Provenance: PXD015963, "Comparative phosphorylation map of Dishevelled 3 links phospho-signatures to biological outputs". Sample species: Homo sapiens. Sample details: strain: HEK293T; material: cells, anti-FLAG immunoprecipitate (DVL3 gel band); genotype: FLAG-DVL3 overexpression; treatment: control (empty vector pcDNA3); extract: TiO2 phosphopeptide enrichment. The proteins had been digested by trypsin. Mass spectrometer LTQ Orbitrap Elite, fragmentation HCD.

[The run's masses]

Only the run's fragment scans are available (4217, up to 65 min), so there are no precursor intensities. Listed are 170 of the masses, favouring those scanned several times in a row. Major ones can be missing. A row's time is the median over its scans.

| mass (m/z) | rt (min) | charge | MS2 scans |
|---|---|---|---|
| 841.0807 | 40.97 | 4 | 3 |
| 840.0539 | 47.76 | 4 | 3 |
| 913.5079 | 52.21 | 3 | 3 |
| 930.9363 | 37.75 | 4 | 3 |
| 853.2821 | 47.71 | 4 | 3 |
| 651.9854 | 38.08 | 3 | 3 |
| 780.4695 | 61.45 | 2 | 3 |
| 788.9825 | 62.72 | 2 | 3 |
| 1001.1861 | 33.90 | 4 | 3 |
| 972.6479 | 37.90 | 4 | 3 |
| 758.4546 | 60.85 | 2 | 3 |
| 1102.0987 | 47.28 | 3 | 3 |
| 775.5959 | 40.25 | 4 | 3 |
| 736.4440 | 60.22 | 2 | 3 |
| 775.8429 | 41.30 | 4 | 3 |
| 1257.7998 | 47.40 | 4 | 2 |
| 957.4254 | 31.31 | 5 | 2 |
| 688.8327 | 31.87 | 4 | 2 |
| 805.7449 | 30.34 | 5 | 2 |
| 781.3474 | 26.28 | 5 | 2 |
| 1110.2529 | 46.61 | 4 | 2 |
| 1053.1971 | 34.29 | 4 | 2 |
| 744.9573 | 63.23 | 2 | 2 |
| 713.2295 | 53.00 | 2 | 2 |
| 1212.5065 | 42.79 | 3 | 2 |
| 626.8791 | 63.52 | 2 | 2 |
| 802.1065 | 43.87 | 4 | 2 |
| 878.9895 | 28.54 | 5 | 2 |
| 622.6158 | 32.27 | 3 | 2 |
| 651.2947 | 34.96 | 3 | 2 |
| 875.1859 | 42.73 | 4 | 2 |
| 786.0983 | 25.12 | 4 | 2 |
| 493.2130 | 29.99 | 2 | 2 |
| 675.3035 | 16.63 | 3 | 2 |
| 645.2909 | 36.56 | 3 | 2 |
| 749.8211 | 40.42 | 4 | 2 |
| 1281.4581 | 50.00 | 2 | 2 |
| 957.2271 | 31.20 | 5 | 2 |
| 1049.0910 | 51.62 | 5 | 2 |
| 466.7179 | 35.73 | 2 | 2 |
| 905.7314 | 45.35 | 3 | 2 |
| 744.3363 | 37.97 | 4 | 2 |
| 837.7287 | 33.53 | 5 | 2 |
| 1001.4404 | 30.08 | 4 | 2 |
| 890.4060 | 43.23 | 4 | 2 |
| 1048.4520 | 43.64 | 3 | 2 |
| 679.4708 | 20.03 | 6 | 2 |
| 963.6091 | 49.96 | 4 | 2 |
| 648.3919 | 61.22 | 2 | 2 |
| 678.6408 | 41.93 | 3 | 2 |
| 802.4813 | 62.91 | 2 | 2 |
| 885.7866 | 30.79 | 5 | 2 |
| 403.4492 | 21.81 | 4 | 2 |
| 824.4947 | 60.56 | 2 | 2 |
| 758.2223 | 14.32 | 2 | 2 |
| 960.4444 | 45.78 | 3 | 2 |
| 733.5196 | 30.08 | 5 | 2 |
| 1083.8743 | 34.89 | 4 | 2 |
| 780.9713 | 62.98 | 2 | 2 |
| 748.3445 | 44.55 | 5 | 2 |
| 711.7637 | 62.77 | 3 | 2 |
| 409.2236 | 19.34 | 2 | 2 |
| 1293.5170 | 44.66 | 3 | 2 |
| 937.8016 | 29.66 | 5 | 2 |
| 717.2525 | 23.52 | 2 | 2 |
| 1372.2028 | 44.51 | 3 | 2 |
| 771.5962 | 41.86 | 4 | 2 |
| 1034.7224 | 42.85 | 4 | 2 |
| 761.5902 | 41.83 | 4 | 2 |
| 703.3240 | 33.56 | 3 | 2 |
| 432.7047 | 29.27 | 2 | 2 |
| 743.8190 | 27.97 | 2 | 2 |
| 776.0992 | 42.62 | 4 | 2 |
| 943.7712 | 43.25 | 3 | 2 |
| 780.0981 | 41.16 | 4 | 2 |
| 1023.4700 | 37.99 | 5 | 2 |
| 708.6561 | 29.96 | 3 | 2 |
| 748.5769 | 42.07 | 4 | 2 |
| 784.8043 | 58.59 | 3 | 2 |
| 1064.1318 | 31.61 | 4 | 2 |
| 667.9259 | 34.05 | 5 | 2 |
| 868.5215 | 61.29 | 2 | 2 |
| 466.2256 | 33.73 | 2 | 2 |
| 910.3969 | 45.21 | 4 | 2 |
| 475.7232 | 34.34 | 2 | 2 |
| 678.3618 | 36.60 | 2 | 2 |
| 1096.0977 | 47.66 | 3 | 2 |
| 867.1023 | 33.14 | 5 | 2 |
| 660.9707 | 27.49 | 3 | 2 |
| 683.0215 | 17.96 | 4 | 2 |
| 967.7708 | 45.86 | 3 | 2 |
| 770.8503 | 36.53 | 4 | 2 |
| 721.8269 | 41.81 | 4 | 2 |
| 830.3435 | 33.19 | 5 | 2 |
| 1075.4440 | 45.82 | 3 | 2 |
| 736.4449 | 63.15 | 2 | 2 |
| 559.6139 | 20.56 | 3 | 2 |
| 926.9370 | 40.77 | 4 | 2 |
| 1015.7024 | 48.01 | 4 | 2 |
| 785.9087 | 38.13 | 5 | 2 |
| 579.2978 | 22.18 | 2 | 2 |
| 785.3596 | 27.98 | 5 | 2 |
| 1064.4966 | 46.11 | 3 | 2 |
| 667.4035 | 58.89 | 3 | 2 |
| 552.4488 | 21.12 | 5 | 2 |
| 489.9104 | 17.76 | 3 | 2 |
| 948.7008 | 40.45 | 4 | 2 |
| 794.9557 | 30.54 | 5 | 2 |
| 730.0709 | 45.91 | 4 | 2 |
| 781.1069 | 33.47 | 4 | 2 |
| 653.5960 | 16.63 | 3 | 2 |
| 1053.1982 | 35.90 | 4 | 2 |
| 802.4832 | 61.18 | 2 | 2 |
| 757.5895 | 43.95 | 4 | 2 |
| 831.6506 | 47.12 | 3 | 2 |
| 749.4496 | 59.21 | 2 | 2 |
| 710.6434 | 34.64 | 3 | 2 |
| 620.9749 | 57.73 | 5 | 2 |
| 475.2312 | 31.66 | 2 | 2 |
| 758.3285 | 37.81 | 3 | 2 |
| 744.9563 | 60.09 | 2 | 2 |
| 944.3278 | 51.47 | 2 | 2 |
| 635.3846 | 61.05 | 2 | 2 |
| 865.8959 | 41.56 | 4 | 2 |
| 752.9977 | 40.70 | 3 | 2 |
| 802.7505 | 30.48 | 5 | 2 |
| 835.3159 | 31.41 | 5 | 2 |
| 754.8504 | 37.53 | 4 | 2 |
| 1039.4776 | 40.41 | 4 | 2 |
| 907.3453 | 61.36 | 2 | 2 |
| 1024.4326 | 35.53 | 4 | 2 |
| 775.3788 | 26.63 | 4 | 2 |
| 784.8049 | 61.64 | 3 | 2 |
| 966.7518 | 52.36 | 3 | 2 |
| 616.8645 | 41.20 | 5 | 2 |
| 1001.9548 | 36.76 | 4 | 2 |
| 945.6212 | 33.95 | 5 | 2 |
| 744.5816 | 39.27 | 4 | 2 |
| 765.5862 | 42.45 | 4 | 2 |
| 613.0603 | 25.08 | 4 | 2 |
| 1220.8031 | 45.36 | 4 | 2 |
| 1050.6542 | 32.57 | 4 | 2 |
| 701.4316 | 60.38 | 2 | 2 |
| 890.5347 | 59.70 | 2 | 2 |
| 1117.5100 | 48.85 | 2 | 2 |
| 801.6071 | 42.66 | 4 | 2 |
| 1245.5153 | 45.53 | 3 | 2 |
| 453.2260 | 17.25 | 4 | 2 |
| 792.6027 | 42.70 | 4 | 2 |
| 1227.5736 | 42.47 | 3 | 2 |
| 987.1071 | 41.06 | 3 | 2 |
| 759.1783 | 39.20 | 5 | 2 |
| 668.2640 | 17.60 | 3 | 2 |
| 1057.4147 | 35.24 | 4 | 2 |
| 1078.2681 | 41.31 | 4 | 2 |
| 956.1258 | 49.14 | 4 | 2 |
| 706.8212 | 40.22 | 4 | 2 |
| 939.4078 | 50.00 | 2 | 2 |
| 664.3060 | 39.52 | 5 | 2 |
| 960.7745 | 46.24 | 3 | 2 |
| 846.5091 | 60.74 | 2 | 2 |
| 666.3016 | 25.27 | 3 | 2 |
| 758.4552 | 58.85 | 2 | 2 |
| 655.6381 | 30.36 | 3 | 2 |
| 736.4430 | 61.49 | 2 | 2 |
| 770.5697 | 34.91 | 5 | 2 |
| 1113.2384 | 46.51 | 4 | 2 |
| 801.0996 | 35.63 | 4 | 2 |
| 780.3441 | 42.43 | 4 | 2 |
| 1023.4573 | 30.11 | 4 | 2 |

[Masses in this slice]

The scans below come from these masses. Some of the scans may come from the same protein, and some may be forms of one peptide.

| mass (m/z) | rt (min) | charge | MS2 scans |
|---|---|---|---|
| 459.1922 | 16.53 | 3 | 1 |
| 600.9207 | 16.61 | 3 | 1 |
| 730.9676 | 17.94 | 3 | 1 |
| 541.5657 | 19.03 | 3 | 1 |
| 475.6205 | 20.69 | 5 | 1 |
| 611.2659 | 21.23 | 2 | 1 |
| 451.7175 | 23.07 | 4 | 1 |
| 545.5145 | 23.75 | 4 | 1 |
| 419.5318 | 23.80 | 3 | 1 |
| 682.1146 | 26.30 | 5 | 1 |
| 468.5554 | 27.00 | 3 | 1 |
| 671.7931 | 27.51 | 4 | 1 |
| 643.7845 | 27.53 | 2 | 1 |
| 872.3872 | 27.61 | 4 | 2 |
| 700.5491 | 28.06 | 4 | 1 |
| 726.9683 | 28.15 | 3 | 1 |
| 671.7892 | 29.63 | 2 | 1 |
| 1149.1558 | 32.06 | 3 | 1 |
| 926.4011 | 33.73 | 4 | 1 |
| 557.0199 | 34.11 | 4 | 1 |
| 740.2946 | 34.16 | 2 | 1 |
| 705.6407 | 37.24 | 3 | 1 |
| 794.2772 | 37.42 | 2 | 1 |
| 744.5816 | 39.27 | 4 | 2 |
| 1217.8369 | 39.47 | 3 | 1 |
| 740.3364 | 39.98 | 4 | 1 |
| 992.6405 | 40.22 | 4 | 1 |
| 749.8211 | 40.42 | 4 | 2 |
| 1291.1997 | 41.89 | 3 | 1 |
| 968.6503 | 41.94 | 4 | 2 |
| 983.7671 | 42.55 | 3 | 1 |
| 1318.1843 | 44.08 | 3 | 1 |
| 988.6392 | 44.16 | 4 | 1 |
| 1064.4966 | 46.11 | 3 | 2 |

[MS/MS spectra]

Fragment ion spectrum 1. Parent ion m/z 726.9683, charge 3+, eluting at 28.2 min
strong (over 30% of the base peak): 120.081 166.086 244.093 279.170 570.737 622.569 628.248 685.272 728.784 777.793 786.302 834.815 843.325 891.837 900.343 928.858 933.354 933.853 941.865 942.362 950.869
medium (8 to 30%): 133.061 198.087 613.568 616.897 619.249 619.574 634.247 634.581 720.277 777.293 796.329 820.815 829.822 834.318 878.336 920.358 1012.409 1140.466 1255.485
Best hit: DQGSRHDSEQDNSDNNTIF
Confidence in the match: 0.99
Interpreted peaks: 120.081 [immonium F], 166.086 [y1], 244.093 [b2], 279.170 [y2], 570.737 [b10²⁺], 619.249 [b11-H2O²⁺], 628.248 [b11²⁺], 685.272 [b12²⁺], 720.277 [b13-NH3²⁺], 728.784 [b13²⁺], 777.293 [b14-H2O²⁺], 777.793 [b14-NH3²⁺], 786.302 [b14²⁺], 796.329 [b7], 834.318 [b15-H2O²⁺], 834.815 [b15-NH3²⁺], 843.325 [b15²⁺], 891.837 [b16-NH3²⁺], 900.343 [b16²⁺], 941.865 [b17-H2O²⁺], 942.362 [b17-NH3²⁺], 950.869 [b17²⁺], 1012.409 [b9], 1140.466 [b10], 1255.485 [b11]

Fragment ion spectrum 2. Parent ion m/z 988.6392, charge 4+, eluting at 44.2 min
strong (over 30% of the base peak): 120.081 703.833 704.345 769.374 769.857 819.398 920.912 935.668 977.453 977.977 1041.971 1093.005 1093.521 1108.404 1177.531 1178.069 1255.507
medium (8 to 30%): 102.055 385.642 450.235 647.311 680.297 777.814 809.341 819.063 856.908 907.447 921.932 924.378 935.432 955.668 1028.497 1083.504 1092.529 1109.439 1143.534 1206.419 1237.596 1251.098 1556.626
Best hit: RREPGGYDSSSTLMSSELETTS[+79.9663]FFDS[+79.9663]DEDDSTSR
Confidence in the match: 0.40
Close rivals: RREPGGYDSSSTLMSSELET[+79.9663]TSFFDS[+79.9663]DEDDSTSR (0.30); RREPGGYDSSSTLMSSELETT[+79.9663]SFFDS[+79.9663]DEDDSTSR (0.20)
The site of the modification is ambiguous.
Interpreted peaks for the leading candidate: 102.055 [immonium E], 120.081 [immonium F], 450.235 [y4], 680.297 [y6], 703.833 [b13²⁺], 809.341 [y7], 920.912 [b17²⁺], 977.453 [b18²⁺], 1041.971 [b19²⁺], 1083.504 [b20-H2O²⁺], 1108.404 [y10-H3PO4], 1177.531 [b22-H3PO4²⁺]

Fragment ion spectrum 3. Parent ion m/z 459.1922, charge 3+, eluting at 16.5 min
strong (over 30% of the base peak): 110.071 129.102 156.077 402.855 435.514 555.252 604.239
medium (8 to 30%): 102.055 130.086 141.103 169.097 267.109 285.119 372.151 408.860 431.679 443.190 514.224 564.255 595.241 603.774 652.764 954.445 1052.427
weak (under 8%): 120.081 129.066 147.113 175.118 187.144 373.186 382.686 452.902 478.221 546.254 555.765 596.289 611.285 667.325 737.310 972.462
Best hit: APSERS[+79.9663]GPAASEH
Confidence in the match: 0.80
Close rivals: APS[+79.9663]ERSGPAASEH (0.20)
The site of the modification is ambiguous.
Interpreted peaks for the leading candidate: 102.055 [immonium E], 110.071 [immonium H], 141.103 [a2], 156.077 [y1], 169.097 [b2], 267.109 [y2-H2O], 285.119 [y2], 372.151 [y3], 382.686 [b8-H3PO4²⁺], 431.679 [b8²⁺], 435.514 [y12³⁺], 443.190 [y4], 514.224 [y5], 555.252 [y11-H3PO4²⁺], 595.241 [y11-H2O²⁺], 603.774 [y12-H3PO4²⁺], 604.239 [y11²⁺], 611.285 [y6], 652.764 [y12²⁺], 667.325 [b7-H3PO4], 737.310 [y8-H3PO4]

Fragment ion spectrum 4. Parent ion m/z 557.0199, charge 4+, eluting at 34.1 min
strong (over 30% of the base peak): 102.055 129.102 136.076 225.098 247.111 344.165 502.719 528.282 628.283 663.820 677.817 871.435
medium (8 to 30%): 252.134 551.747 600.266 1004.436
Best hit: SHHTHPSYGPPGVPPLYGPPM
Confidence in the match: 0.90
Interpreted peaks: 136.076 [immonium Y], 225.098 [b2], 247.111 [y2], 252.134 [int(GPP)], 344.165 [y3], 502.719 [b9²⁺], 528.282 [int(PPLYG)], 600.266 [b5], 628.283 [b12²⁺], 677.817 [b13²⁺], 871.435 [y8], 1004.436 [b9]

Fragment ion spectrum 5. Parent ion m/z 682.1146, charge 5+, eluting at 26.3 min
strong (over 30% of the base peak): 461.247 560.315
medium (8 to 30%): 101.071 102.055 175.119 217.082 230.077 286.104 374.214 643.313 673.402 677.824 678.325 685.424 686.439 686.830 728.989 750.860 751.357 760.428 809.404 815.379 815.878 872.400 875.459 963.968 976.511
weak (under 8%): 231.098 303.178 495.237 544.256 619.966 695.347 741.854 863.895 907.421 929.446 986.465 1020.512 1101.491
Best hit: SRPPSFHPHAGGGSQENLDNDTETDSLVSAQR
Confidence in the match: 0.90
Interpreted peaks: 101.071 [immonium Q], 102.055 [immonium E], 175.119 [y1], 217.082 [int(DT)], 230.077 [int(DN)], 231.098 [int(TE)], 303.178 [y2], 374.214 [y3], 461.247 [y4], 560.315 [y5], 643.313 [b13²⁺], 673.402 [y6], 677.824 [b14-H2O²⁺], 678.325 [b14-H2O²⁺ 13C], 686.830 [b14²⁺], 741.854 [b15-H2O²⁺], 750.860 [b15²⁺], 751.357 [b15²⁺ 13C], 760.428 [y7], 809.404 [b7], 815.379 [b16²⁺], 815.878 [b16²⁺ 13C], 863.895 [b17-NH3²⁺], 872.400 [b17²⁺], 875.459 [y8], 976.511 [y9], 986.465 [b19²⁺]

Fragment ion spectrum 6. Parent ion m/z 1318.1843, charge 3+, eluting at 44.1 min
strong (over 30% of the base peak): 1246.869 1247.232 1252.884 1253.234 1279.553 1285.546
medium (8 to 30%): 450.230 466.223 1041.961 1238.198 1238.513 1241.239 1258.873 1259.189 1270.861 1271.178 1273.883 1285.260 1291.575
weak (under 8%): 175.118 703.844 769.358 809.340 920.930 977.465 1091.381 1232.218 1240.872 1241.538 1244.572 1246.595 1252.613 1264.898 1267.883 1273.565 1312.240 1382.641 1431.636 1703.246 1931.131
Best hit: RREPGGYDSSSTLMSSELETTS[+79.9663]FFDS[+79.9663]DEDDSTSR selected as M+1
Confidence in the match: 0.10
Close rivals: RREPGGYDSSSTLMSSELET[+79.9663]TSFFDS[+79.9663]DEDDSTSR selected as M+1 (0.05); RREPGGYDSSSTLMSSELETT[+79.9663]SFFDS[+79.9663]DEDDSTSR selected as M+1 (0.05); something unlisted (0.80)
The site of the modification is ambiguous.
Interpreted peaks for the leading candidate: 175.118 [y1], 450.230 [y4], 466.223 [b8²⁺], 703.844 [b13²⁺], 769.358 [b14²⁺], 809.340 [y7], 977.465 [b18²⁺], 1041.961 [b19²⁺]

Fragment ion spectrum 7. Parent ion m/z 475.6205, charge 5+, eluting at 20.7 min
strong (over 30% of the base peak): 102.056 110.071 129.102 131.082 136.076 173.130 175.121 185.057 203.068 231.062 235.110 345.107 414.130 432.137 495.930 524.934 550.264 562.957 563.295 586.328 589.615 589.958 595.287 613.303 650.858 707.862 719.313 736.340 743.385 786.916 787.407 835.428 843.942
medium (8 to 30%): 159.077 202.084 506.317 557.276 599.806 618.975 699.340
Best hit: DDNSAANNSANEKERHDAIFR
Confidence in the match: 0.99
Interpreted peaks: 102.056 [immonium E], 110.071 [immonium H], 175.121 [y1], 203.068 [a2], 231.062 [b2], 345.107 [b3], 414.130 [b4-H2O], 432.137 [b4], 495.930 [y12³⁺], 506.317 [y4], 524.934 [y13³⁺], 562.957 [y14³⁺], 563.295 [y14³⁺ 13C], 586.328 [y9²⁺], 650.858 [y10²⁺], 699.340 [y11-NH3²⁺], 707.862 [y11²⁺], 743.385 [y12²⁺], 786.916 [y13²⁺], 835.428 [y14-NH3²⁺], 843.942 [y14²⁺]

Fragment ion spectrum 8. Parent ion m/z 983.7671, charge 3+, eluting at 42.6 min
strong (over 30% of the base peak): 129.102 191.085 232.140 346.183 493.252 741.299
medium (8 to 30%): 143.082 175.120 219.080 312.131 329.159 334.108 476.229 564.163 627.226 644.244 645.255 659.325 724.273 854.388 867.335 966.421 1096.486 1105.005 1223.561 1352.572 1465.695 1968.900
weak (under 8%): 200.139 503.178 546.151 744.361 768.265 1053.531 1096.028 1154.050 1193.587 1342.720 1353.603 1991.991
Best hit: SMDDDFGVVKEEISDDNAKLPC[+47.9847]FNGR
Confidence in the match: 0.90
Interpreted peaks: 175.120 [y1], 191.085 [a2], 200.139 [int(AK)], 219.080 [b2], 232.140 [y2], 329.159 [y3-NH3], 334.108 [b3], 346.183 [y3], 476.229 [y4-NH3], 493.252 [y4], 546.151 [b5-H2O], 564.163 [b5], 627.226 [y5-NH3], 644.244 [y5], 724.273 [y6-NH3], 741.299 [y6], 768.265 [b7], 854.388 [y7], 867.335 [b8], 1053.531 [y9], 1096.486 [b20-NH3²⁺], 1105.005 [b20²⁺], 1193.587 [y21²⁺], 1352.572 [b12]

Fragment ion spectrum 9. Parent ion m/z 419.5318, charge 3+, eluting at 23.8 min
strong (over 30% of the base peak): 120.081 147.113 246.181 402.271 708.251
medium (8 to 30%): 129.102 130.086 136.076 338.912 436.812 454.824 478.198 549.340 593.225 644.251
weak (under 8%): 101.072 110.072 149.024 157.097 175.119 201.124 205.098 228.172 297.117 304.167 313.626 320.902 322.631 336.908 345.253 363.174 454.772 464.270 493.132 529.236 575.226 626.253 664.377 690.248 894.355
Best hit: KSM[+15.9949]DDDFGVVK
Confidence in the match: 0.99
Interpreted peaks: 120.081 [immonium F], 129.102 [y1-H2O], 130.086 [y1-NH3], 147.113 [y1], 157.097 [int(GV)], 205.098 [int(FG)], 228.172 [y2-H2O], 246.181 [y2], 297.117 [b5²⁺], 304.167 [int(FGV)], 345.253 [y3], 363.174 [b3], 402.271 [y4], 478.198 [b4], 549.340 [y5], 593.225 [b5], 644.251 [b6-CH4SO], 690.248 [b6-H2O], 708.251 [b6]

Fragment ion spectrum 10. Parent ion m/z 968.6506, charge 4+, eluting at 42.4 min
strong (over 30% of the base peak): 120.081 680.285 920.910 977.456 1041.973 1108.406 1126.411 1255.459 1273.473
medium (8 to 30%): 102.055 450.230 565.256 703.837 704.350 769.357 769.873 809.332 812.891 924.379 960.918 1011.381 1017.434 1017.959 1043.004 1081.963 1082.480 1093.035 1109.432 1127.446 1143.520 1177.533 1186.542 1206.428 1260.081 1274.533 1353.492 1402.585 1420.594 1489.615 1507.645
Best hit: RREPGGYDSSSTLMSSELETTS[+79.9663]FFDSDEDDSTSR
Confidence in the match: 0.45
Close rivals: RREPGGYDSSSTLMSSELETT[+79.9663]SFFDSDEDDSTSR (0.25); RREPGGYDSSSTLMSSELET[+79.9663]TSFFDSDEDDSTSR (0.20); something unlisted (0.10)
The site of the modification is ambiguous.
Interpreted peaks for the leading candidate: 102.055 [immonium E], 120.081 [immonium F], 450.230 [y4], 565.256 [y5], 680.285 [y6], 703.837 [b13²⁺], 769.357 [b14²⁺], 809.332 [y7], 920.910 [b17²⁺], 977.456 [b18²⁺], 1011.381 [y9], 1041.973 [b19²⁺], 1108.406 [y10-H2O], 1126.411 [y10], 1177.533 [b22-H3PO4²⁺], 1255.459 [y11-H2O], 1273.473 [y11]

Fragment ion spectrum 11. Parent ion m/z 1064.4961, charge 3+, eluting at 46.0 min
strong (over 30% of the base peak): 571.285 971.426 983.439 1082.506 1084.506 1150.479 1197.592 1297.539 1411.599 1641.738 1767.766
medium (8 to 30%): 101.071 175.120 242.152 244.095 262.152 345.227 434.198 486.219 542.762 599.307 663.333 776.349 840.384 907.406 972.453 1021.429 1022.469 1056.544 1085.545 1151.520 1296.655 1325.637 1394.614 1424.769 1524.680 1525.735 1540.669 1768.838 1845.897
Best hit: DGRIEPGDMLLQVNEINFENMSNDDAVR
Confidence in the match: 0.99
Interpreted peaks: 101.071 [immonium Q], 175.120 [y1], 242.152 [int(LQ)], 244.095 [int(NE)], 345.227 [y3], 486.219 [b9²⁺], 542.762 [b10²⁺], 571.285 [b5], 599.307 [b11²⁺], 663.333 [b12²⁺], 776.349 [y7], 840.384 [b8], 907.406 [y8], 971.426 [b9], 1021.429 [y9], 1084.506 [b10], 1150.479 [y10], 1197.592 [b11], 1297.539 [y11], 1325.637 [b12], 1411.599 [y12], 1524.680 [y13], 1767.766 [y15]

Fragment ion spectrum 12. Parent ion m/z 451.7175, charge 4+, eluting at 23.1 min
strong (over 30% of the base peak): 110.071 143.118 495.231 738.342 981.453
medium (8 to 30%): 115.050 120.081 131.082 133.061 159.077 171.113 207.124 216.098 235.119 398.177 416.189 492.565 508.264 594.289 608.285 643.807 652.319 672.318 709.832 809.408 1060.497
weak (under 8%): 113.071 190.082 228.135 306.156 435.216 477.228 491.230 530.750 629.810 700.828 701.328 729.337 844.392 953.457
Best hit: TGGIGDSRPPSFHPHAGGG
Confidence in the match: 0.99
Interpreted peaks: 110.071 [immonium H], 115.050 [y2-H2O], 120.081 [immonium F], 131.082 [a2], 133.061 [y2], 143.118 [int(GI-CO)], 159.077 [b2], 171.113 [int(GI)], 190.082 [y3], 207.124 [int(HP-CO)], 216.098 [b3], 228.135 [int(GGI)], 235.119 [int(HP)], 306.156 [int(PHA)], 398.177 [y5], 416.189 [int(GDSR)], 435.216 [y13³⁺], 492.565 [y15³⁺], 495.231 [y6], 530.750 [y11²⁺], 643.807 [y13-NH3²⁺], 652.319 [y13²⁺], 700.828 [y14-H2O²⁺], 701.328 [y14-H2O²⁺ 13C], 709.832 [y14²⁺], 729.337 [y15-H2O²⁺], 738.342 [y15²⁺], 1060.497 [y11]

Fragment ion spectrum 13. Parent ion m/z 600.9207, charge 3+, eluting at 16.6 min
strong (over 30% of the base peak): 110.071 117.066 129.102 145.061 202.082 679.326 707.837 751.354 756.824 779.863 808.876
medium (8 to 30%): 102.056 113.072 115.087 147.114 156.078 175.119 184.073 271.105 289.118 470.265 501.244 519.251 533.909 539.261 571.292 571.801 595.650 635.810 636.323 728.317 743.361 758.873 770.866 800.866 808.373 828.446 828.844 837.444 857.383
Best hit: SGGSGSESDHTTRS[+79.9663]SLR
Confidence in the match: 0.30
Close rivals: SGGSGSESDHTTRSS[+79.9663]LR (0.25); SGGSGSESDHTT[+79.9663]RSSLR (0.20); SGGSGSESDHT[+79.9663]TRSSLR (0.20)
The site of the modification is ambiguous.
Interpreted peaks for the leading candidate: 102.056 [immonium E], 110.071 [immonium H], 117.066 [a2], 145.061 [b2], 175.119 [y1], 184.073 [b3-H2O], 202.082 [b3], 271.105 [b4-H2O], 289.118 [b4], 470.265 [y8-H3PO4²⁺], 519.251 [y8²⁺], 571.292 [y10-H3PO4²⁺], 635.810 [y11-H3PO4²⁺], 679.326 [y12-H3PO4²⁺], 707.837 [y13-H3PO4²⁺], 728.317 [y12²⁺], 751.354 [y14-H3PO4²⁺], 756.824 [y13²⁺], 779.863 [y15-H3PO4²⁺], 808.373 [y16-H3PO4²⁺], 808.876 [y16-H3PO4²⁺ 13C], 828.844 [y15²⁺]

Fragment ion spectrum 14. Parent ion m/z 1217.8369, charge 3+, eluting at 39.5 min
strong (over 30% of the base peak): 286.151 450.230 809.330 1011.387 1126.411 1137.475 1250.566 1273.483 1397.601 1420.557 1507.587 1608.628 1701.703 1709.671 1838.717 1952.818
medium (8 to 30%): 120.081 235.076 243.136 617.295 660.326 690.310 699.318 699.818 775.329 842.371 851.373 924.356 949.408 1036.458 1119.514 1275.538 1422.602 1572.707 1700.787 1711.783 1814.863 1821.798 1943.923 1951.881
Best hit: REPGGYDSSSTLM[+15.9949]SSELETTSFFDSDEDDSTSR
Confidence in the match: 0.99
Interpreted peaks: 120.081 [immonium F], 235.076 [int(M[+15.9949]S)], 243.136 [int(EL)], 286.151 [b2], 450.230 [y4], 690.310 [b13-H2O²⁺], 775.329 [b7], 809.330 [y7], 924.356 [y8], 949.408 [b9], 1011.387 [y9], 1126.411 [y10], 1137.475 [b11], 1250.566 [b12], 1273.483 [y11], 1397.601 [b13], 1420.557 [y12], 1507.587 [y13], 1608.628 [y14], 1709.671 [y15], 1838.717 [y16]

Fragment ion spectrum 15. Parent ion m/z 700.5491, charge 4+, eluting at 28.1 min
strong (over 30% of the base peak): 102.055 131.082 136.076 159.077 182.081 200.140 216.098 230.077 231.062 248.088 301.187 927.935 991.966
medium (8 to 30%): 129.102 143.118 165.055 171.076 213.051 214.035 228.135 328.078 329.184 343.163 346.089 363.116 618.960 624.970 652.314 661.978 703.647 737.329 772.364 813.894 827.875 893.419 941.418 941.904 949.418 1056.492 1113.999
Best hit: TGGIGDSRPPSFHPHAGGGS[+79.9663]QENLDND
Confidence in the match: 0.65
Close rivals: TGGIGDS[+79.9663]RPPSFHPHAGGGSQENLDND (0.10); TGGIGDSRPPS[+79.9663]FHPHAGGGSQENLDND (0.10)
The site of the modification is ambiguous.
Interpreted peaks for the leading candidate: 102.055 [immonium E], 131.082 [a2], 159.077 [b2], 200.140 [int(NL-CO)], 216.098 [b3], 228.135 [int(NL)], 230.077 [y2-H2O], 231.062 [y2-NH3], 248.088 [y2], 301.187 [a4], 329.184 [b4], 343.163 [int(NLD)], 346.089 [y3-NH3], 363.116 [y3], 737.329 [b22³⁺], 772.364 [b15²⁺], 827.875 [b17-NH3²⁺], 893.419 [b19²⁺], 927.935 [b20-H3PO4²⁺], 991.966 [b21-H3PO4²⁺], 1056.492 [b22-H3PO4²⁺]

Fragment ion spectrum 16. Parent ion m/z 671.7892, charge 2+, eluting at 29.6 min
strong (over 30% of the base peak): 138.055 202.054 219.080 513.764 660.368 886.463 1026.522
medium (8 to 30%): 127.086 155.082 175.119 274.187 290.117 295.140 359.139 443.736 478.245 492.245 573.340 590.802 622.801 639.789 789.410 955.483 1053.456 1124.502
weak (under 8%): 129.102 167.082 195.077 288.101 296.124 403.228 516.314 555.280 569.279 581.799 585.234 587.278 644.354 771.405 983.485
Best hit: AM[+15.9949]AS[+79.9663]PESGLEVR
Confidence in the match: 0.99
Interpreted peaks: 155.082 [b2-CH4SO], 175.119 [y1], 219.080 [b2], 274.187 [y2], 290.117 [b3], 359.139 [b4-H3PO4], 403.228 [y3], 443.736 [y8²⁺], 478.245 [y9-H3PO4²⁺], 513.764 [y10-H3PO4²⁺], 516.314 [y4], 573.340 [y5], 585.234 [b6-H3PO4], 587.278 [y11-H3PO4²⁺], 622.801 [p-H3PO4²⁺], 639.789 [p-CH4SO²⁺], 660.368 [y6], 771.405 [y7-H2O], 789.410 [y7], 886.463 [y8], 955.483 [y9-H3PO4], 1026.522 [y10-H3PO4], 1053.456 [y9], 1124.502 [y10]

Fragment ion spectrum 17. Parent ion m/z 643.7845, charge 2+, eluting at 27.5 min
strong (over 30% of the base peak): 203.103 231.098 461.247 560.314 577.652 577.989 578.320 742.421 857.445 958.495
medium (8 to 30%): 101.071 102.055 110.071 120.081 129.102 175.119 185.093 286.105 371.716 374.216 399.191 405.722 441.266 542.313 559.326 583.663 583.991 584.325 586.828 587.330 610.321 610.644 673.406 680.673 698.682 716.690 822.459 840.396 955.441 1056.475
Relative to scan 5, the neutral mass is about 2119.98 Da lighter. Recurring here: that scan's y1, y3, y4, y5 and y6.
Best hit: TETDS[+79.9663]LVSAQR
Confidence in the match: 0.99
Interpreted peaks: 101.071 [immonium Q], 102.055 [immonium E], 175.119 [y1], 203.103 [a2], 231.098 [b2], 371.716 [y7-H3PO4²⁺], 374.216 [y3], 461.247 [y4], 560.314 [y5], 673.406 [y6], 742.421 [y7-H3PO4], 840.396 [y7], 857.445 [y8-H3PO4], 958.495 [y9-H3PO4], 1056.475 [y9]

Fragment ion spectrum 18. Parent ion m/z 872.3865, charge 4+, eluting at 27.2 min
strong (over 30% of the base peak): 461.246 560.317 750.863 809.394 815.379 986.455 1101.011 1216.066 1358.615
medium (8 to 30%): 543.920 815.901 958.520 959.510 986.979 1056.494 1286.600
Best hit: SRPPSFHPHAGGGSQENLDNDTETDS[+79.9663]LVSAQR
Confidence in the match: 0.30
Close rivals: SRPPSFHPHAGGGSQENLDNDTET[+79.9663]DSLVSAQR (0.20); SRPPSFHPHAGGGSQENLDNDT[+79.9663]ETDSLVSAQR (0.10); something unlisted (0.40)
The site of the modification is ambiguous.
Interpreted peaks for the leading candidate: 461.246 [y4], 543.920 [b16³⁺], 560.317 [y5], 750.863 [b15²⁺], 809.394 [b7], 815.379 [b16²⁺], 986.455 [b19²⁺], 1101.011 [b21²⁺]

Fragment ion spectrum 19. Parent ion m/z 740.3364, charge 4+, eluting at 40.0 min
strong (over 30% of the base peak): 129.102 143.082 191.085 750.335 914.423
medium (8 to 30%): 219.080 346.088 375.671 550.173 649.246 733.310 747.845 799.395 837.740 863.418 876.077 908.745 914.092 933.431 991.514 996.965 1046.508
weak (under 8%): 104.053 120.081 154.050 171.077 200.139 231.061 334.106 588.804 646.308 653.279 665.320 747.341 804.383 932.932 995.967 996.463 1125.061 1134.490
Compared with scan 8, the neutral mass is about 9.04 Da heavier. Shared peaks include scan 8's b2 and b3. Moved by the same mass: that scan's y5 to 653.279, y6 to 750.335, y7 to 863.418.
Best hit: SMDDDFGVVKEEISDDNAKLPC[+57.0215]FNGR
Confidence in the match: 0.90
Interpreted peaks: 104.053 [immonium M], 120.081 [immonium F], 191.085 [a2], 200.139 [int(AK)], 219.080 [b2], 231.061 [int(DD)], 334.106 [b3], 346.088 [int(DDD)], 375.671 [y6²⁺], 588.804 [y10²⁺], 646.308 [y11²⁺], 653.279 [y5], 733.310 [y6-NH3], 747.341 [y13²⁺], 747.845 [y13²⁺ 13C], 750.335 [y6], 863.418 [y7], 914.092 [y24³⁺], 914.423 [y24³⁺ 13C], 932.932 [y16²⁺], 933.431 [y16²⁺ 13C], 991.514 [y8], 996.965 [y17²⁺], 1046.508 [y18²⁺]

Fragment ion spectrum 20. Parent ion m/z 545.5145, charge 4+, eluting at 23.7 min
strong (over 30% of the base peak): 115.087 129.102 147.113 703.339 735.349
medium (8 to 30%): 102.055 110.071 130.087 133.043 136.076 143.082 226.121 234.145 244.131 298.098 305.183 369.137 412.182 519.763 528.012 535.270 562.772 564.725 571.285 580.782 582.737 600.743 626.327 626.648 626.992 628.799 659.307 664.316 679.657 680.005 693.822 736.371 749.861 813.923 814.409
Best hit: AAC[+57.0215]HLKLEDYDKAETEASK
Confidence in the match: 0.99
Interpreted peaks: 102.055 [immonium E], 110.071 [immonium H], 115.087 [a2], 129.102 [y1-H2O], 130.087 [y1-NH3], 133.043 [immonium C(cam)], 136.076 [immonium Y], 143.082 [b2], 147.113 [y1], 234.145 [y2], 244.131 [int(DK)], 298.098 [int(C[+57.0215]H)], 305.183 [y3], 369.137 [int(AC[+57.0215]H)], 519.763 [b9²⁺], 535.270 [y5], 664.316 [y6], 679.657 [y17³⁺], 703.339 [y18³⁺], 735.349 [y7], 749.861 [y13²⁺]

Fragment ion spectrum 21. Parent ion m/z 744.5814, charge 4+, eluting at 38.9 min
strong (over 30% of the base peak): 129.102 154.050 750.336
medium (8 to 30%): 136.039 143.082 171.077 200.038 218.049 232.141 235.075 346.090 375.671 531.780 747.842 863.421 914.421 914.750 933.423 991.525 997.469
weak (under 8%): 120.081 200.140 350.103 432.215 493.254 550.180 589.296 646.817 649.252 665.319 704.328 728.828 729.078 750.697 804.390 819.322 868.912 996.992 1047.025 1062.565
Against scan 19, the neutral mass is about 16.98 Da heavier. The peaks in common include scan 19's y6, y6²⁺, y7 and y8.
Best hit: SM[+15.9949]DDDFGVVKEEISDDN[+0.9840]AKLPC[+57.0215]FNGR
Confidence in the match: 0.99
Interpreted peaks: 120.081 [immonium F], 171.077 [b2-CH4SO], 200.140 [int(AK)], 232.141 [y2], 235.075 [b2], 346.090 [int(DDD)], 350.103 [b3], 375.671 [y6²⁺], 432.215 [y7²⁺], 493.254 [y4], 531.780 [y9²⁺], 589.296 [y10²⁺], 646.817 [y11²⁺], 665.319 [y17³⁺], 704.328 [y12²⁺], 747.842 [y13²⁺], 750.336 [y6], 804.390 [y14²⁺], 819.322 [b8-CH4SO], 863.421 [y7], 868.912 [y15²⁺], 914.421 [y24³⁺], 914.750 [y24³⁺ 13C], 933.423 [y16²⁺], 991.525 [y8], 997.469 [y17²⁺], 1047.025 [y18²⁺], 1062.565 [y9]

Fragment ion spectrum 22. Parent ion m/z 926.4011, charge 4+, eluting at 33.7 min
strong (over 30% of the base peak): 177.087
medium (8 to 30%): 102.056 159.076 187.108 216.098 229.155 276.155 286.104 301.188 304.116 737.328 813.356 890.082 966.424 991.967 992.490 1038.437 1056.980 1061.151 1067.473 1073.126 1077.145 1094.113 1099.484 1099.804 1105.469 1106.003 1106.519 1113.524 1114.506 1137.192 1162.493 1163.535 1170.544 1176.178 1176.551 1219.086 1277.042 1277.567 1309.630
Best hit: TGGIGDSRPPSFHPHAGGGS[+79.9663]QENLDNDTETDSLVSA
Confidence in the match: 0.50
Close rivals: something unlisted (0.50)
Interpreted peaks: 102.056 [immonium E], 159.076 [b2], 177.087 [y2], 216.098 [b3], 276.155 [y3], 286.104 [int(TDS-H2O)], 304.116 [int(TDS)], 737.328 [b22³⁺], 991.967 [b21-H3PO4²⁺], 1105.469 [b22²⁺], 1162.493 [b23²⁺], 1176.178 [b34³⁺], 1309.630 [b13]

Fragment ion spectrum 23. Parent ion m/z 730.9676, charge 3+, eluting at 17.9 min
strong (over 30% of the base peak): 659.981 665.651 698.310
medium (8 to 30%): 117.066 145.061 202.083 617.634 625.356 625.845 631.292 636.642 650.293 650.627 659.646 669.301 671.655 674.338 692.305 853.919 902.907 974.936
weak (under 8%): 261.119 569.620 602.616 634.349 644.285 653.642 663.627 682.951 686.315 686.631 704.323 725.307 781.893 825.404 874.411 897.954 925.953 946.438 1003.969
Best hit: SGGSGS[+79.9663]ESDHTTRSS[+79.9663]LRGPR
Confidence in the match: 0.15
Close rivals: SGGSGS[+79.9663]ESDHTTRS[+79.9663]SLRGPR (0.15); SGGSGSES[+79.9663]DHTTRSS[+79.9663]LRGPR (0.10); SGGSGSES[+79.9663]DHTTRS[+79.9663]SLRGPR (0.10); something unlisted (0.50)
The site of the modification is ambiguous.
Interpreted peaks for the leading candidate: 117.066 [a2], 145.061 [b2], 202.083 [b3], 625.356 [y11-H3PO4²⁺], 674.338 [y11²⁺], 682.951 [y18³⁺], 698.310 [p-H3PO4³⁺], 725.307 [p-NH3³⁺], 874.411 [y15-H3PO4²⁺], 902.907 [y16-H3PO4²⁺], 946.438 [y17-H3PO4²⁺], 974.936 [y18-H3PO4²⁺]

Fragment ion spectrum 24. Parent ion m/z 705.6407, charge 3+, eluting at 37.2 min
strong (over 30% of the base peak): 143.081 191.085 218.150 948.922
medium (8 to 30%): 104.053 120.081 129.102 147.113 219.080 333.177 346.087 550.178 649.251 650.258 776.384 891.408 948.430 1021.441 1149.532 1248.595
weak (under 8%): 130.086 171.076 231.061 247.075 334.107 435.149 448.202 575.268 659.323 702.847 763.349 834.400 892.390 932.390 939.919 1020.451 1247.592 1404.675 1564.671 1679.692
Compared with scan 19, the neutral mass is about 843.42 Da lighter. Shared peaks include scan 19's b2 and b3. Shifted by that mass, divided by the ion's charge: scan 19's y17²⁺ to 575.268 (y10²⁺ here).
Best hit: SMDDDFGVVKEEISDDN[+0.9840]AK
Confidence in the match: 0.99
Interpreted peaks: 104.053 [immonium M], 120.081 [immonium F], 129.102 [y1-H2O], 130.086 [y1-NH3], 147.113 [y1], 191.085 [a2], 218.150 [y2], 219.080 [b2], 231.061 [int(DD)], 247.075 [int(MD)], 333.177 [y3], 334.107 [b3], 346.087 [int(DDD)], 435.149 [int(DDFG)], 448.202 [y4], 575.268 [y10²⁺], 650.258 [y6], 702.847 [y13²⁺], 763.349 [y7], 776.384 [y14²⁺], 891.408 [y16²⁺], 892.390 [y8], 939.919 [y17-H2O²⁺], 948.922 [y17²⁺], 1021.441 [y9], 1149.532 [y10], 1248.595 [y11], 1404.675 [y13]

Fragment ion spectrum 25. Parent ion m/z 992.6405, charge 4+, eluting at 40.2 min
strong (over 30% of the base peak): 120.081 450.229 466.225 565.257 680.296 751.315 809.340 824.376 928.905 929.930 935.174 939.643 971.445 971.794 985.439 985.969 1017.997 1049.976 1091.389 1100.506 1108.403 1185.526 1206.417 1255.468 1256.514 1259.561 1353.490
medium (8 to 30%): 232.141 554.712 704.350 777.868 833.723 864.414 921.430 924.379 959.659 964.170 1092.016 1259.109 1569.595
Best hit: RREPGGYDSSSTLM[+15.9949]SSELETTS[+79.9663]FFDS[+79.9663]DEDDSTSR
Confidence in the match: 0.45
Close rivals: RREPGGYDSSSTLM[+15.9949]SSELETT[+79.9663]SFFDS[+79.9663]DEDDSTSR (0.35); RREPGGYDSSSTLM[+15.9949]SSELET[+79.9663]TSFFDS[+79.9663]DEDDSTSR (0.05)
The site of the modification is ambiguous.
Interpreted peaks for the leading candidate: 120.081 [immonium F], 450.229 [y4], 466.225 [b8²⁺], 554.712 [y10-H3PO4²⁺], 565.257 [y5], 680.296 [y6], 809.340 [y7], 928.905 [b17²⁺], 985.439 [b18²⁺], 1049.976 [b19²⁺], 1100.506 [b20²⁺], 1108.403 [y10-H3PO4], 1185.526 [b22-H3PO4²⁺], 1255.468 [y11-H3PO4]

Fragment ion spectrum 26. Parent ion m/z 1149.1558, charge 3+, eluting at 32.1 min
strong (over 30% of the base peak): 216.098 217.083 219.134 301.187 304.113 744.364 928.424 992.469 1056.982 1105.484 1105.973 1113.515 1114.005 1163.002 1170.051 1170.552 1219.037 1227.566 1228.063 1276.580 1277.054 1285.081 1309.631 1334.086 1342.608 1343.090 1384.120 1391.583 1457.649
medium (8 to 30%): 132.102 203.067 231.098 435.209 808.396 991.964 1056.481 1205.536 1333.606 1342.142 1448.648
Best hit: TGGIGDSRPPSFHPHAGGGS[+79.9663]QENLDNDTETDSL
Confidence in the match: 0.90
Interpreted peaks: 132.102 [y1], 216.098 [b3], 219.134 [y2], 304.113 [int(TDS)], 435.209 [y4], 744.364 [b8], 991.964 [b21-H3PO4²⁺], 992.469 [b21-H3PO4²⁺ 13C], 1056.481 [b22-H3PO4²⁺], 1056.982 [b22-H3PO4²⁺ 13C], 1105.484 [b22²⁺], 1113.515 [b23-H3PO4²⁺], 1170.051 [b24-H3PO4²⁺], 1170.552 [b24-H3PO4²⁺ 13C], 1219.037 [b24²⁺], 1227.566 [b25-H3PO4²⁺], 1228.063 [b25-H3PO4²⁺ 13C], 1309.631 [b13]

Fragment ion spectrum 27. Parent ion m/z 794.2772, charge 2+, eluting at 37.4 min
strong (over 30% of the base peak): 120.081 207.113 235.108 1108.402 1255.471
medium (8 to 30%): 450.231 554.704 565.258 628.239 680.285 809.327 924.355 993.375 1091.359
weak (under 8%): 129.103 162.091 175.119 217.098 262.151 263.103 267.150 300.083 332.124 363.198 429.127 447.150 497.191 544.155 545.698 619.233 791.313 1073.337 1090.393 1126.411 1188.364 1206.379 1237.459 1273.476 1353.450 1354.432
Compared with scan 14, the neutral mass is about 2063.95 Da lighter. The peaks in common include scan 14's y4, y7 and y8.
Best hit: SFFDS[+79.9663]DEDDSTSR
Confidence in the match: 0.99
Interpreted peaks: 120.081 [immonium F], 175.119 [y1], 207.113 [a2], 217.098 [b2-H2O], 235.108 [b2], 262.151 [y2], 263.103 [int(FD)], 363.198 [y3], 450.231 [y4], 497.191 [y9-H3PO4²⁺], 554.704 [y10-H3PO4²⁺], 565.258 [y5], 628.239 [y11-H3PO4²⁺], 680.285 [y6], 791.313 [y7-H2O], 809.327 [y7], 924.355 [y8], 993.375 [y9-H3PO4], 1073.337 [y9-H2O], 1091.359 [y9], 1108.402 [y10-H3PO4], 1188.364 [y10-H2O], 1206.379 [y10], 1255.471 [y11-H3PO4], 1353.450 [y11]

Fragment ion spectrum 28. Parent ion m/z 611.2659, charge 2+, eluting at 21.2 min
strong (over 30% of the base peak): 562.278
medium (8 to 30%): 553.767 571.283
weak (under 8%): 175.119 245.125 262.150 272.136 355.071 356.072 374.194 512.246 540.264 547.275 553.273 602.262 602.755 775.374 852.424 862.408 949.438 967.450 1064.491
Best hit: RDS[+79.9663]LGTYSSR
Confidence in the match: 0.60
Close rivals: RDSLGT[+79.9663]YSSR (0.35)
The site of the modification is ambiguous.
Interpreted peaks for the leading candidate: 175.119 [y1], 245.125 [y2-NH3], 262.150 [y2], 272.136 [b2], 512.246 [y4], 562.278 [p-H3PO4²⁺], 602.262 [p-H2O²⁺], 602.755 [p-NH3²⁺], 775.374 [b7-H3PO4], 852.424 [y8-H3PO4], 862.408 [b8-H3PO4], 949.438 [b9-H3PO4], 967.450 [y9-H3PO4]

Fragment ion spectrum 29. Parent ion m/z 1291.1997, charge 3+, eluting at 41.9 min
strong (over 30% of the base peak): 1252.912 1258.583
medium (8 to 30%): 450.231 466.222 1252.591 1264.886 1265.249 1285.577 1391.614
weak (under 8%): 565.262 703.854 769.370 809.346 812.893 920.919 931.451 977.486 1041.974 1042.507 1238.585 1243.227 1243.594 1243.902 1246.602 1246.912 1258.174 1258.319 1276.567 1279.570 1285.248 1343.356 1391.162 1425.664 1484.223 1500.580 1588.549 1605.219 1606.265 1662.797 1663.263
Best hit: RREPGGYDSSSTLMSSELETTSFFDS[+79.9663]DEDDSTSR
Confidence in the match: 0.30
Close rivals: RREPGGYDSSSTLMSSELETTS[+79.9663]FFDSDEDDSTSR (0.10); RREPGGYDSSSTLMSSELET[+79.9663]TSFFDSDEDDSTSR (0.05); RREPGGYDSSSTLMSSELETT[+79.9663]SFFDSDEDDSTSR (0.05); something unlisted (0.50)
The site of the modification is ambiguous.
Interpreted peaks for the leading candidate: 450.231 [y4], 466.222 [b8²⁺], 565.262 [y5], 703.854 [b13²⁺], 769.370 [b14²⁺], 809.346 [y7], 812.893 [b15²⁺], 920.919 [b17²⁺], 931.451 [b8], 1041.974 [b19²⁺], 1276.567 [b12-NH3], 1425.664 [b26-H3PO4²⁺], 1605.219 [b29-H3PO4²⁺]

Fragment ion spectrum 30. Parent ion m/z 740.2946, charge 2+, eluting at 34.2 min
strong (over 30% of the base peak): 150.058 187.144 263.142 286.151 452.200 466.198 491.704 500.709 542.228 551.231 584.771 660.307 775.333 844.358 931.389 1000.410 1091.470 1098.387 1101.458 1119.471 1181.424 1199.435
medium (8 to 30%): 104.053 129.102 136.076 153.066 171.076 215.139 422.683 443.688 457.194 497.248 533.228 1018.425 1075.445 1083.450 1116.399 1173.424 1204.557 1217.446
Best hit: REPGGYDS[+79.9663]SSTLM
Confidence in the match: 0.98
Interpreted peaks: 104.053 [immonium M], 136.076 [immonium Y], 150.058 [y1], 187.144 [int(TL-CO)], 215.139 [int(TL)], 263.142 [y2], 286.151 [b2], 422.683 [b8-H3PO4²⁺], 466.198 [b9-H3PO4²⁺], 497.248 [b5], 660.307 [b6], 775.333 [b7], 844.358 [b8-H3PO4], 931.389 [b9-H3PO4], 1018.425 [b10-H3PO4], 1098.387 [b10-H2O], 1116.399 [b10], 1119.471 [b11-H3PO4], 1199.435 [b11-H2O], 1217.446 [b11]

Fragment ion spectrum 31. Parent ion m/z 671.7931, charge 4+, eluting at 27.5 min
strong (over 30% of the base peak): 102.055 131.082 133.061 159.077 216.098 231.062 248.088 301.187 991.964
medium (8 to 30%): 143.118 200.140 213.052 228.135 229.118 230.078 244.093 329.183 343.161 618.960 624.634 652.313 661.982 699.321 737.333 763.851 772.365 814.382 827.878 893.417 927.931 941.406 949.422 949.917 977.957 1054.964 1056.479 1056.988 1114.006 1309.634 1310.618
Best hit: TGGIGDSRPPSFHPHAGGGS[+79.9663]QENLDN
Confidence in the match: 0.85
Close rivals: something unlisted (0.15)
Interpreted peaks: 102.055 [immonium E], 131.082 [a2], 133.061 [y1], 159.077 [b2], 200.140 [int(NL-CO)], 216.098 [b3], 228.135 [int(NL)], 229.118 [int(LD)], 230.078 [y2-H2O], 231.062 [y2-NH3], 244.093 [int(EN)], 248.088 [y2], 301.187 [a4], 329.183 [b4], 343.161 [y3-H2O], 737.333 [b22³⁺], 763.851 [b15-NH3²⁺], 772.365 [b15²⁺], 827.878 [b17-NH3²⁺], 893.417 [b19²⁺], 927.931 [b20-H3PO4²⁺], 991.964 [b21-H3PO4²⁺], 1056.479 [b22-H3PO4²⁺], 1056.988 [b22-H3PO4²⁺ 13C], 1309.634 [b13]

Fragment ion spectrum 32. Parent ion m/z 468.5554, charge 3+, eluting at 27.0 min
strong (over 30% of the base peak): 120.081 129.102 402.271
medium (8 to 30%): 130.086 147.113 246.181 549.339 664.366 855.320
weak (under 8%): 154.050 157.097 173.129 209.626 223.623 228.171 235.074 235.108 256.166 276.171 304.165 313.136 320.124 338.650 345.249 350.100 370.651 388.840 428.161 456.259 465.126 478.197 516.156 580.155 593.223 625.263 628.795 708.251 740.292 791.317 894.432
Compared with scan 9, this peptide measures about 147.07 Da heavier. Shared peaks include scan 9's y1, y2, y3, y4 and y5. Moved by the same mass, divided by the ion's charge: that scan's b4 to 625.263 (b5 here), b5 to 740.292 (b6 here), b5²⁺ to 370.651 (b6²⁺ here), b6 to 855.320 (b7 here).
Best hit: FKSM[+15.9949]DDDFGVVK
Confidence in the match: 0.99
Interpreted peaks: 120.081 [immonium F], 129.102 [y1-H2O], 130.086 [y1-NH3], 147.113 [y1], 157.097 [int(GV)], 173.129 [y3²⁺], 228.171 [y2-H2O], 235.074 [int(SM[+15.9949])], 246.181 [y2], 256.166 [int(GVV)], 276.171 [b2], 304.165 [int(FGV)], 313.136 [b5²⁺], 320.124 [int(DFG)], 345.249 [y3], 350.100 [int(SM[+15.9949]D)], 370.651 [b6²⁺], 402.271 [y4], 428.161 [b7²⁺], 465.126 [int(SM[+15.9949]DD)], 478.197 [int(KSM[+15.9949]D)], 549.339 [y5], 625.263 [b5], 628.795 [y11²⁺], 664.366 [y6], 740.292 [b6], 791.317 [b7-CH4SO], 855.320 [b7]

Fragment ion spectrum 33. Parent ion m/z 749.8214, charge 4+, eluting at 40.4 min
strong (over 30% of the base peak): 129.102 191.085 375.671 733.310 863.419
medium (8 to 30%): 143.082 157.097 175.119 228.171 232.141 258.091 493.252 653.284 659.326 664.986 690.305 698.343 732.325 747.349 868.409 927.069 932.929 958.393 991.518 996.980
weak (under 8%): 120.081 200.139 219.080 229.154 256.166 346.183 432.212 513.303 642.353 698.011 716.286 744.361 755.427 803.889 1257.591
Against scan 19, the neutral mass is about 37.94 Da heavier. The peaks in common include that scan's b2, y5, y6²⁺, y7, y8, y13²⁺, y16²⁺ and y17²⁺.
Best hit: SMDDDFGVVKEEISDDNAKLPC[+57.0215]FNGR with a calcium ion in place of two protons (+37.947 Da) (unlocalised)
Confidence in the match: 0.90
Interpreted peaks: 120.081 [immonium F], 129.102 [int(GV-CO)], 157.097 [int(GV)], 175.119 [y1], 191.085 [a2], 200.139 [int(AK)], 219.080 [b2], 228.171 [int(VK)], 232.141 [y2], 256.166 [int(GVV)], 258.091 [int(PC[+57.0215])], 346.183 [y3], 375.671 [y6²⁺], 432.212 [y7²⁺], 493.252 [y4], 653.284 [y5], 664.986 [y17³⁺], 698.011 [y18³⁺], 698.343 [y18³⁺ 13C], 733.310 [y6-NH3], 747.349 [y13²⁺], 803.889 [y14²⁺], 863.419 [y7], 868.409 [y15²⁺], 932.929 [y16²⁺], 991.518 [y8], 996.980 [y17²⁺]

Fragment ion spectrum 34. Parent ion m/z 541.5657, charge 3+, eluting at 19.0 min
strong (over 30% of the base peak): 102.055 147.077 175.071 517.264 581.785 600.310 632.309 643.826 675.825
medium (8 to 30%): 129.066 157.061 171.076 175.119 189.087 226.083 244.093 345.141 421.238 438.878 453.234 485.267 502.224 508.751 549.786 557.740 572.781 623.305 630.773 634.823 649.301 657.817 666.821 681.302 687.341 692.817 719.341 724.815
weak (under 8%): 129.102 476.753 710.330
Best hit: SSSTEQSS[+79.9663]ASRLM[+15.9949]R
Confidence in the match: 0.45
Close rivals: SSSTEQSSAS[+79.9663]RLM[+15.9949]R (0.30); SSSTEQS[+79.9663]SASRLM[+15.9949]R (0.25)
The site of the modification is ambiguous.
Interpreted peaks for the leading candidate: 102.055 [immonium E], 147.077 [a2], 157.061 [b2-H2O], 171.076 [int(ST-H2O)], 175.071 [b2], 175.119 [y1], 189.087 [int(ST)], 244.093 [b3-H2O], 345.141 [b4-H2O], 453.234 [y8-H3PO4²⁺], 502.224 [y8²⁺], 517.264 [y9-H3PO4²⁺], 557.740 [y9-NH3²⁺], 581.785 [y10-H3PO4²⁺], 630.773 [y10²⁺], 632.309 [y11-H3PO4²⁺], 649.301 [y11-CH4SO²⁺], 675.825 [y12-H3PO4²⁺], 681.302 [y11²⁺], 692.817 [y12-CH4SO²⁺], 719.341 [y13-H3PO4²⁺], 724.815 [y12²⁺]

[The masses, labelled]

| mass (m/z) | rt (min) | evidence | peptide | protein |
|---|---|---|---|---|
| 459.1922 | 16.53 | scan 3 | APSERS[+79.9663]GPAASEH (site uncertain) | DVL3 |
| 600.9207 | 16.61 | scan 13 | SGGSGSESDHTTRS[+79.9663]SLR (site uncertain) | DVL3 |
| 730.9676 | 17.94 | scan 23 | SGGSGS[+79.9663]ESDHTTRSS[+79.9663]LRGPR (only a guess) | DVL3, if the peptide is right |
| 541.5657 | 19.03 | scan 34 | SSSTEQSS[+79.9663]ASRLM[+15.9949]R (site uncertain) | DVL3 |
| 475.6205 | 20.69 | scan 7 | DDNSAANNSANEKERHDAIFR | EIF4G2 |
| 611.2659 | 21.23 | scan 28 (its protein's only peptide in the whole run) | RDS[+79.9663]LGTYSSR (site uncertain) | TNKS1BP1 (rests on one peptide) |
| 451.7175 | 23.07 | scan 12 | TGGIGDSRPPSFHPHAGGG | DVL3 |
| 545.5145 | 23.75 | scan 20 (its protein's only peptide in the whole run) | AAC[+57.0215]HLKLEDYDKAETEASK | UNC45A (rests on one peptide) |
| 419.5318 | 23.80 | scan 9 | KSM[+15.9949]DDDFGVVK | DVL3 |
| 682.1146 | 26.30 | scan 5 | SRPPSFHPHAGGGSQENLDNDTETDSLVSAQR | DVL3 |
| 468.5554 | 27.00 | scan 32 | FKSM[+15.9949]DDDFGVVK | DVL3 |
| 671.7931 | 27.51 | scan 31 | TGGIGDSRPPSFHPHAGGGS[+79.9663]QENLDN | DVL3 |
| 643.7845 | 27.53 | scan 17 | TETDS[+79.9663]LVSAQR | DVL3 |
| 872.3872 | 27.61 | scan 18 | SRPPSFHPHAGGGSQENLDNDTETDS[+79.9663]LVSAQR (only a guess) | DVL3, if the peptide is right |
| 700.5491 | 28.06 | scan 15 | TGGIGDSRPPSFHPHAGGGS[+79.9663]QENLDND (site uncertain) | DVL3 |
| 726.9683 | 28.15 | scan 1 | DQGSRHDSEQDNSDNNTIF | FUS |
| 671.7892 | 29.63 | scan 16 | AM[+15.9949]AS[+79.9663]PESGLEVR | DVL3 |
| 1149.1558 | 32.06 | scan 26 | TGGIGDSRPPSFHPHAGGGS[+79.9663]QENLDNDTETDSL | DVL3 |
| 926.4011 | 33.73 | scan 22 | TGGIGDSRPPSFHPHAGGGS[+79.9663]QENLDNDTETDSLVSA (only a guess) | DVL3, if the peptide is right |
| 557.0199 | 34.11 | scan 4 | SHHTHPSYGPPGVPPLYGPPM | DVL3 |
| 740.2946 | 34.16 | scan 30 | REPGGYDS[+79.9663]SSTLM | DVL3 |
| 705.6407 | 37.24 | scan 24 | SMDDDFGVVKEEISDDN[+0.9840]AK | DVL3 |
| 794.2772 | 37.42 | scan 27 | SFFDS[+79.9663]DEDDSTSR | DVL3 |
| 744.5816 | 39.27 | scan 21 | SM[+15.9949]DDDFGVVKEEISDDN[+0.9840]AKLPC[+57.0215]FNGR | DVL3 |
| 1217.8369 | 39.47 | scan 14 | REPGGYDSSSTLM[+15.9949]SSELETTSFFDSDEDDSTSR | DVL3 |
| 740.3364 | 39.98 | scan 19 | SMDDDFGVVKEEISDDNAKLPC[+57.0215]FNGR | DVL3 |
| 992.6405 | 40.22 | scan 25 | RREPGGYDSSSTLM[+15.9949]SSELETTS[+79.9663]FFDS[+79.9663]DEDDSTSR (site uncertain) | DVL3 |
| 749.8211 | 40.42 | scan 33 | SMDDDFGVVKEEISDDNAKLPC[+57.0215]FNGR, carrying a calcium ion in place of two protons (+37.947 Da) at an undetermined site | DVL3 |
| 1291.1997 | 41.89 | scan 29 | RREPGGYDSSSTLMSSELETTSFFDS[+79.9663]DEDDSTSR (only a guess) | DVL3, if the peptide is right |
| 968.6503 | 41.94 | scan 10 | RREPGGYDSSSTLMSSELETTS[+79.9663]FFDSDEDDSTSR (site uncertain) | DVL3 |
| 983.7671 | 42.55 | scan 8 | SMDDDFGVVKEEISDDNAKLPC[+47.9847]FNGR | DVL3 |
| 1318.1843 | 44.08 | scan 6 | RREPGGYDSSSTLMSSELETTS[+79.9663]FFDS[+79.9663]DEDDSTSR selected as M+1 (only a guess) | DVL3, if the peptide is right |
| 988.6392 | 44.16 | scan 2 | RREPGGYDSSSTLMSSELETTS[+79.9663]FFDS[+79.9663]DEDDSTSR (site uncertain) | DVL3 |
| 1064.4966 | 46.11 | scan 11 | DGRIEPGDMLLQVNEINFENMSNDDAVR | DVL3 |

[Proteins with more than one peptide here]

- Scans 2, 3, 4, 5, 8, 9, 10, 11, 12, 13, 14, 15, 16, 17, 19, 21, 24, 25, 26, 27, 30, 31, 32, 33 and 34: 20 peptides of Segment polarity protein dishevelled homolog DVL-3 (DVL3, Q92997). These scans cover residues 46-73, 106-143, 167-200, 202-215, 290-317, 418-429, 598-614, 620-632 and 646-666 of its 716 residues. Scans 6, 18, 22, 23 and 29 may belong here too.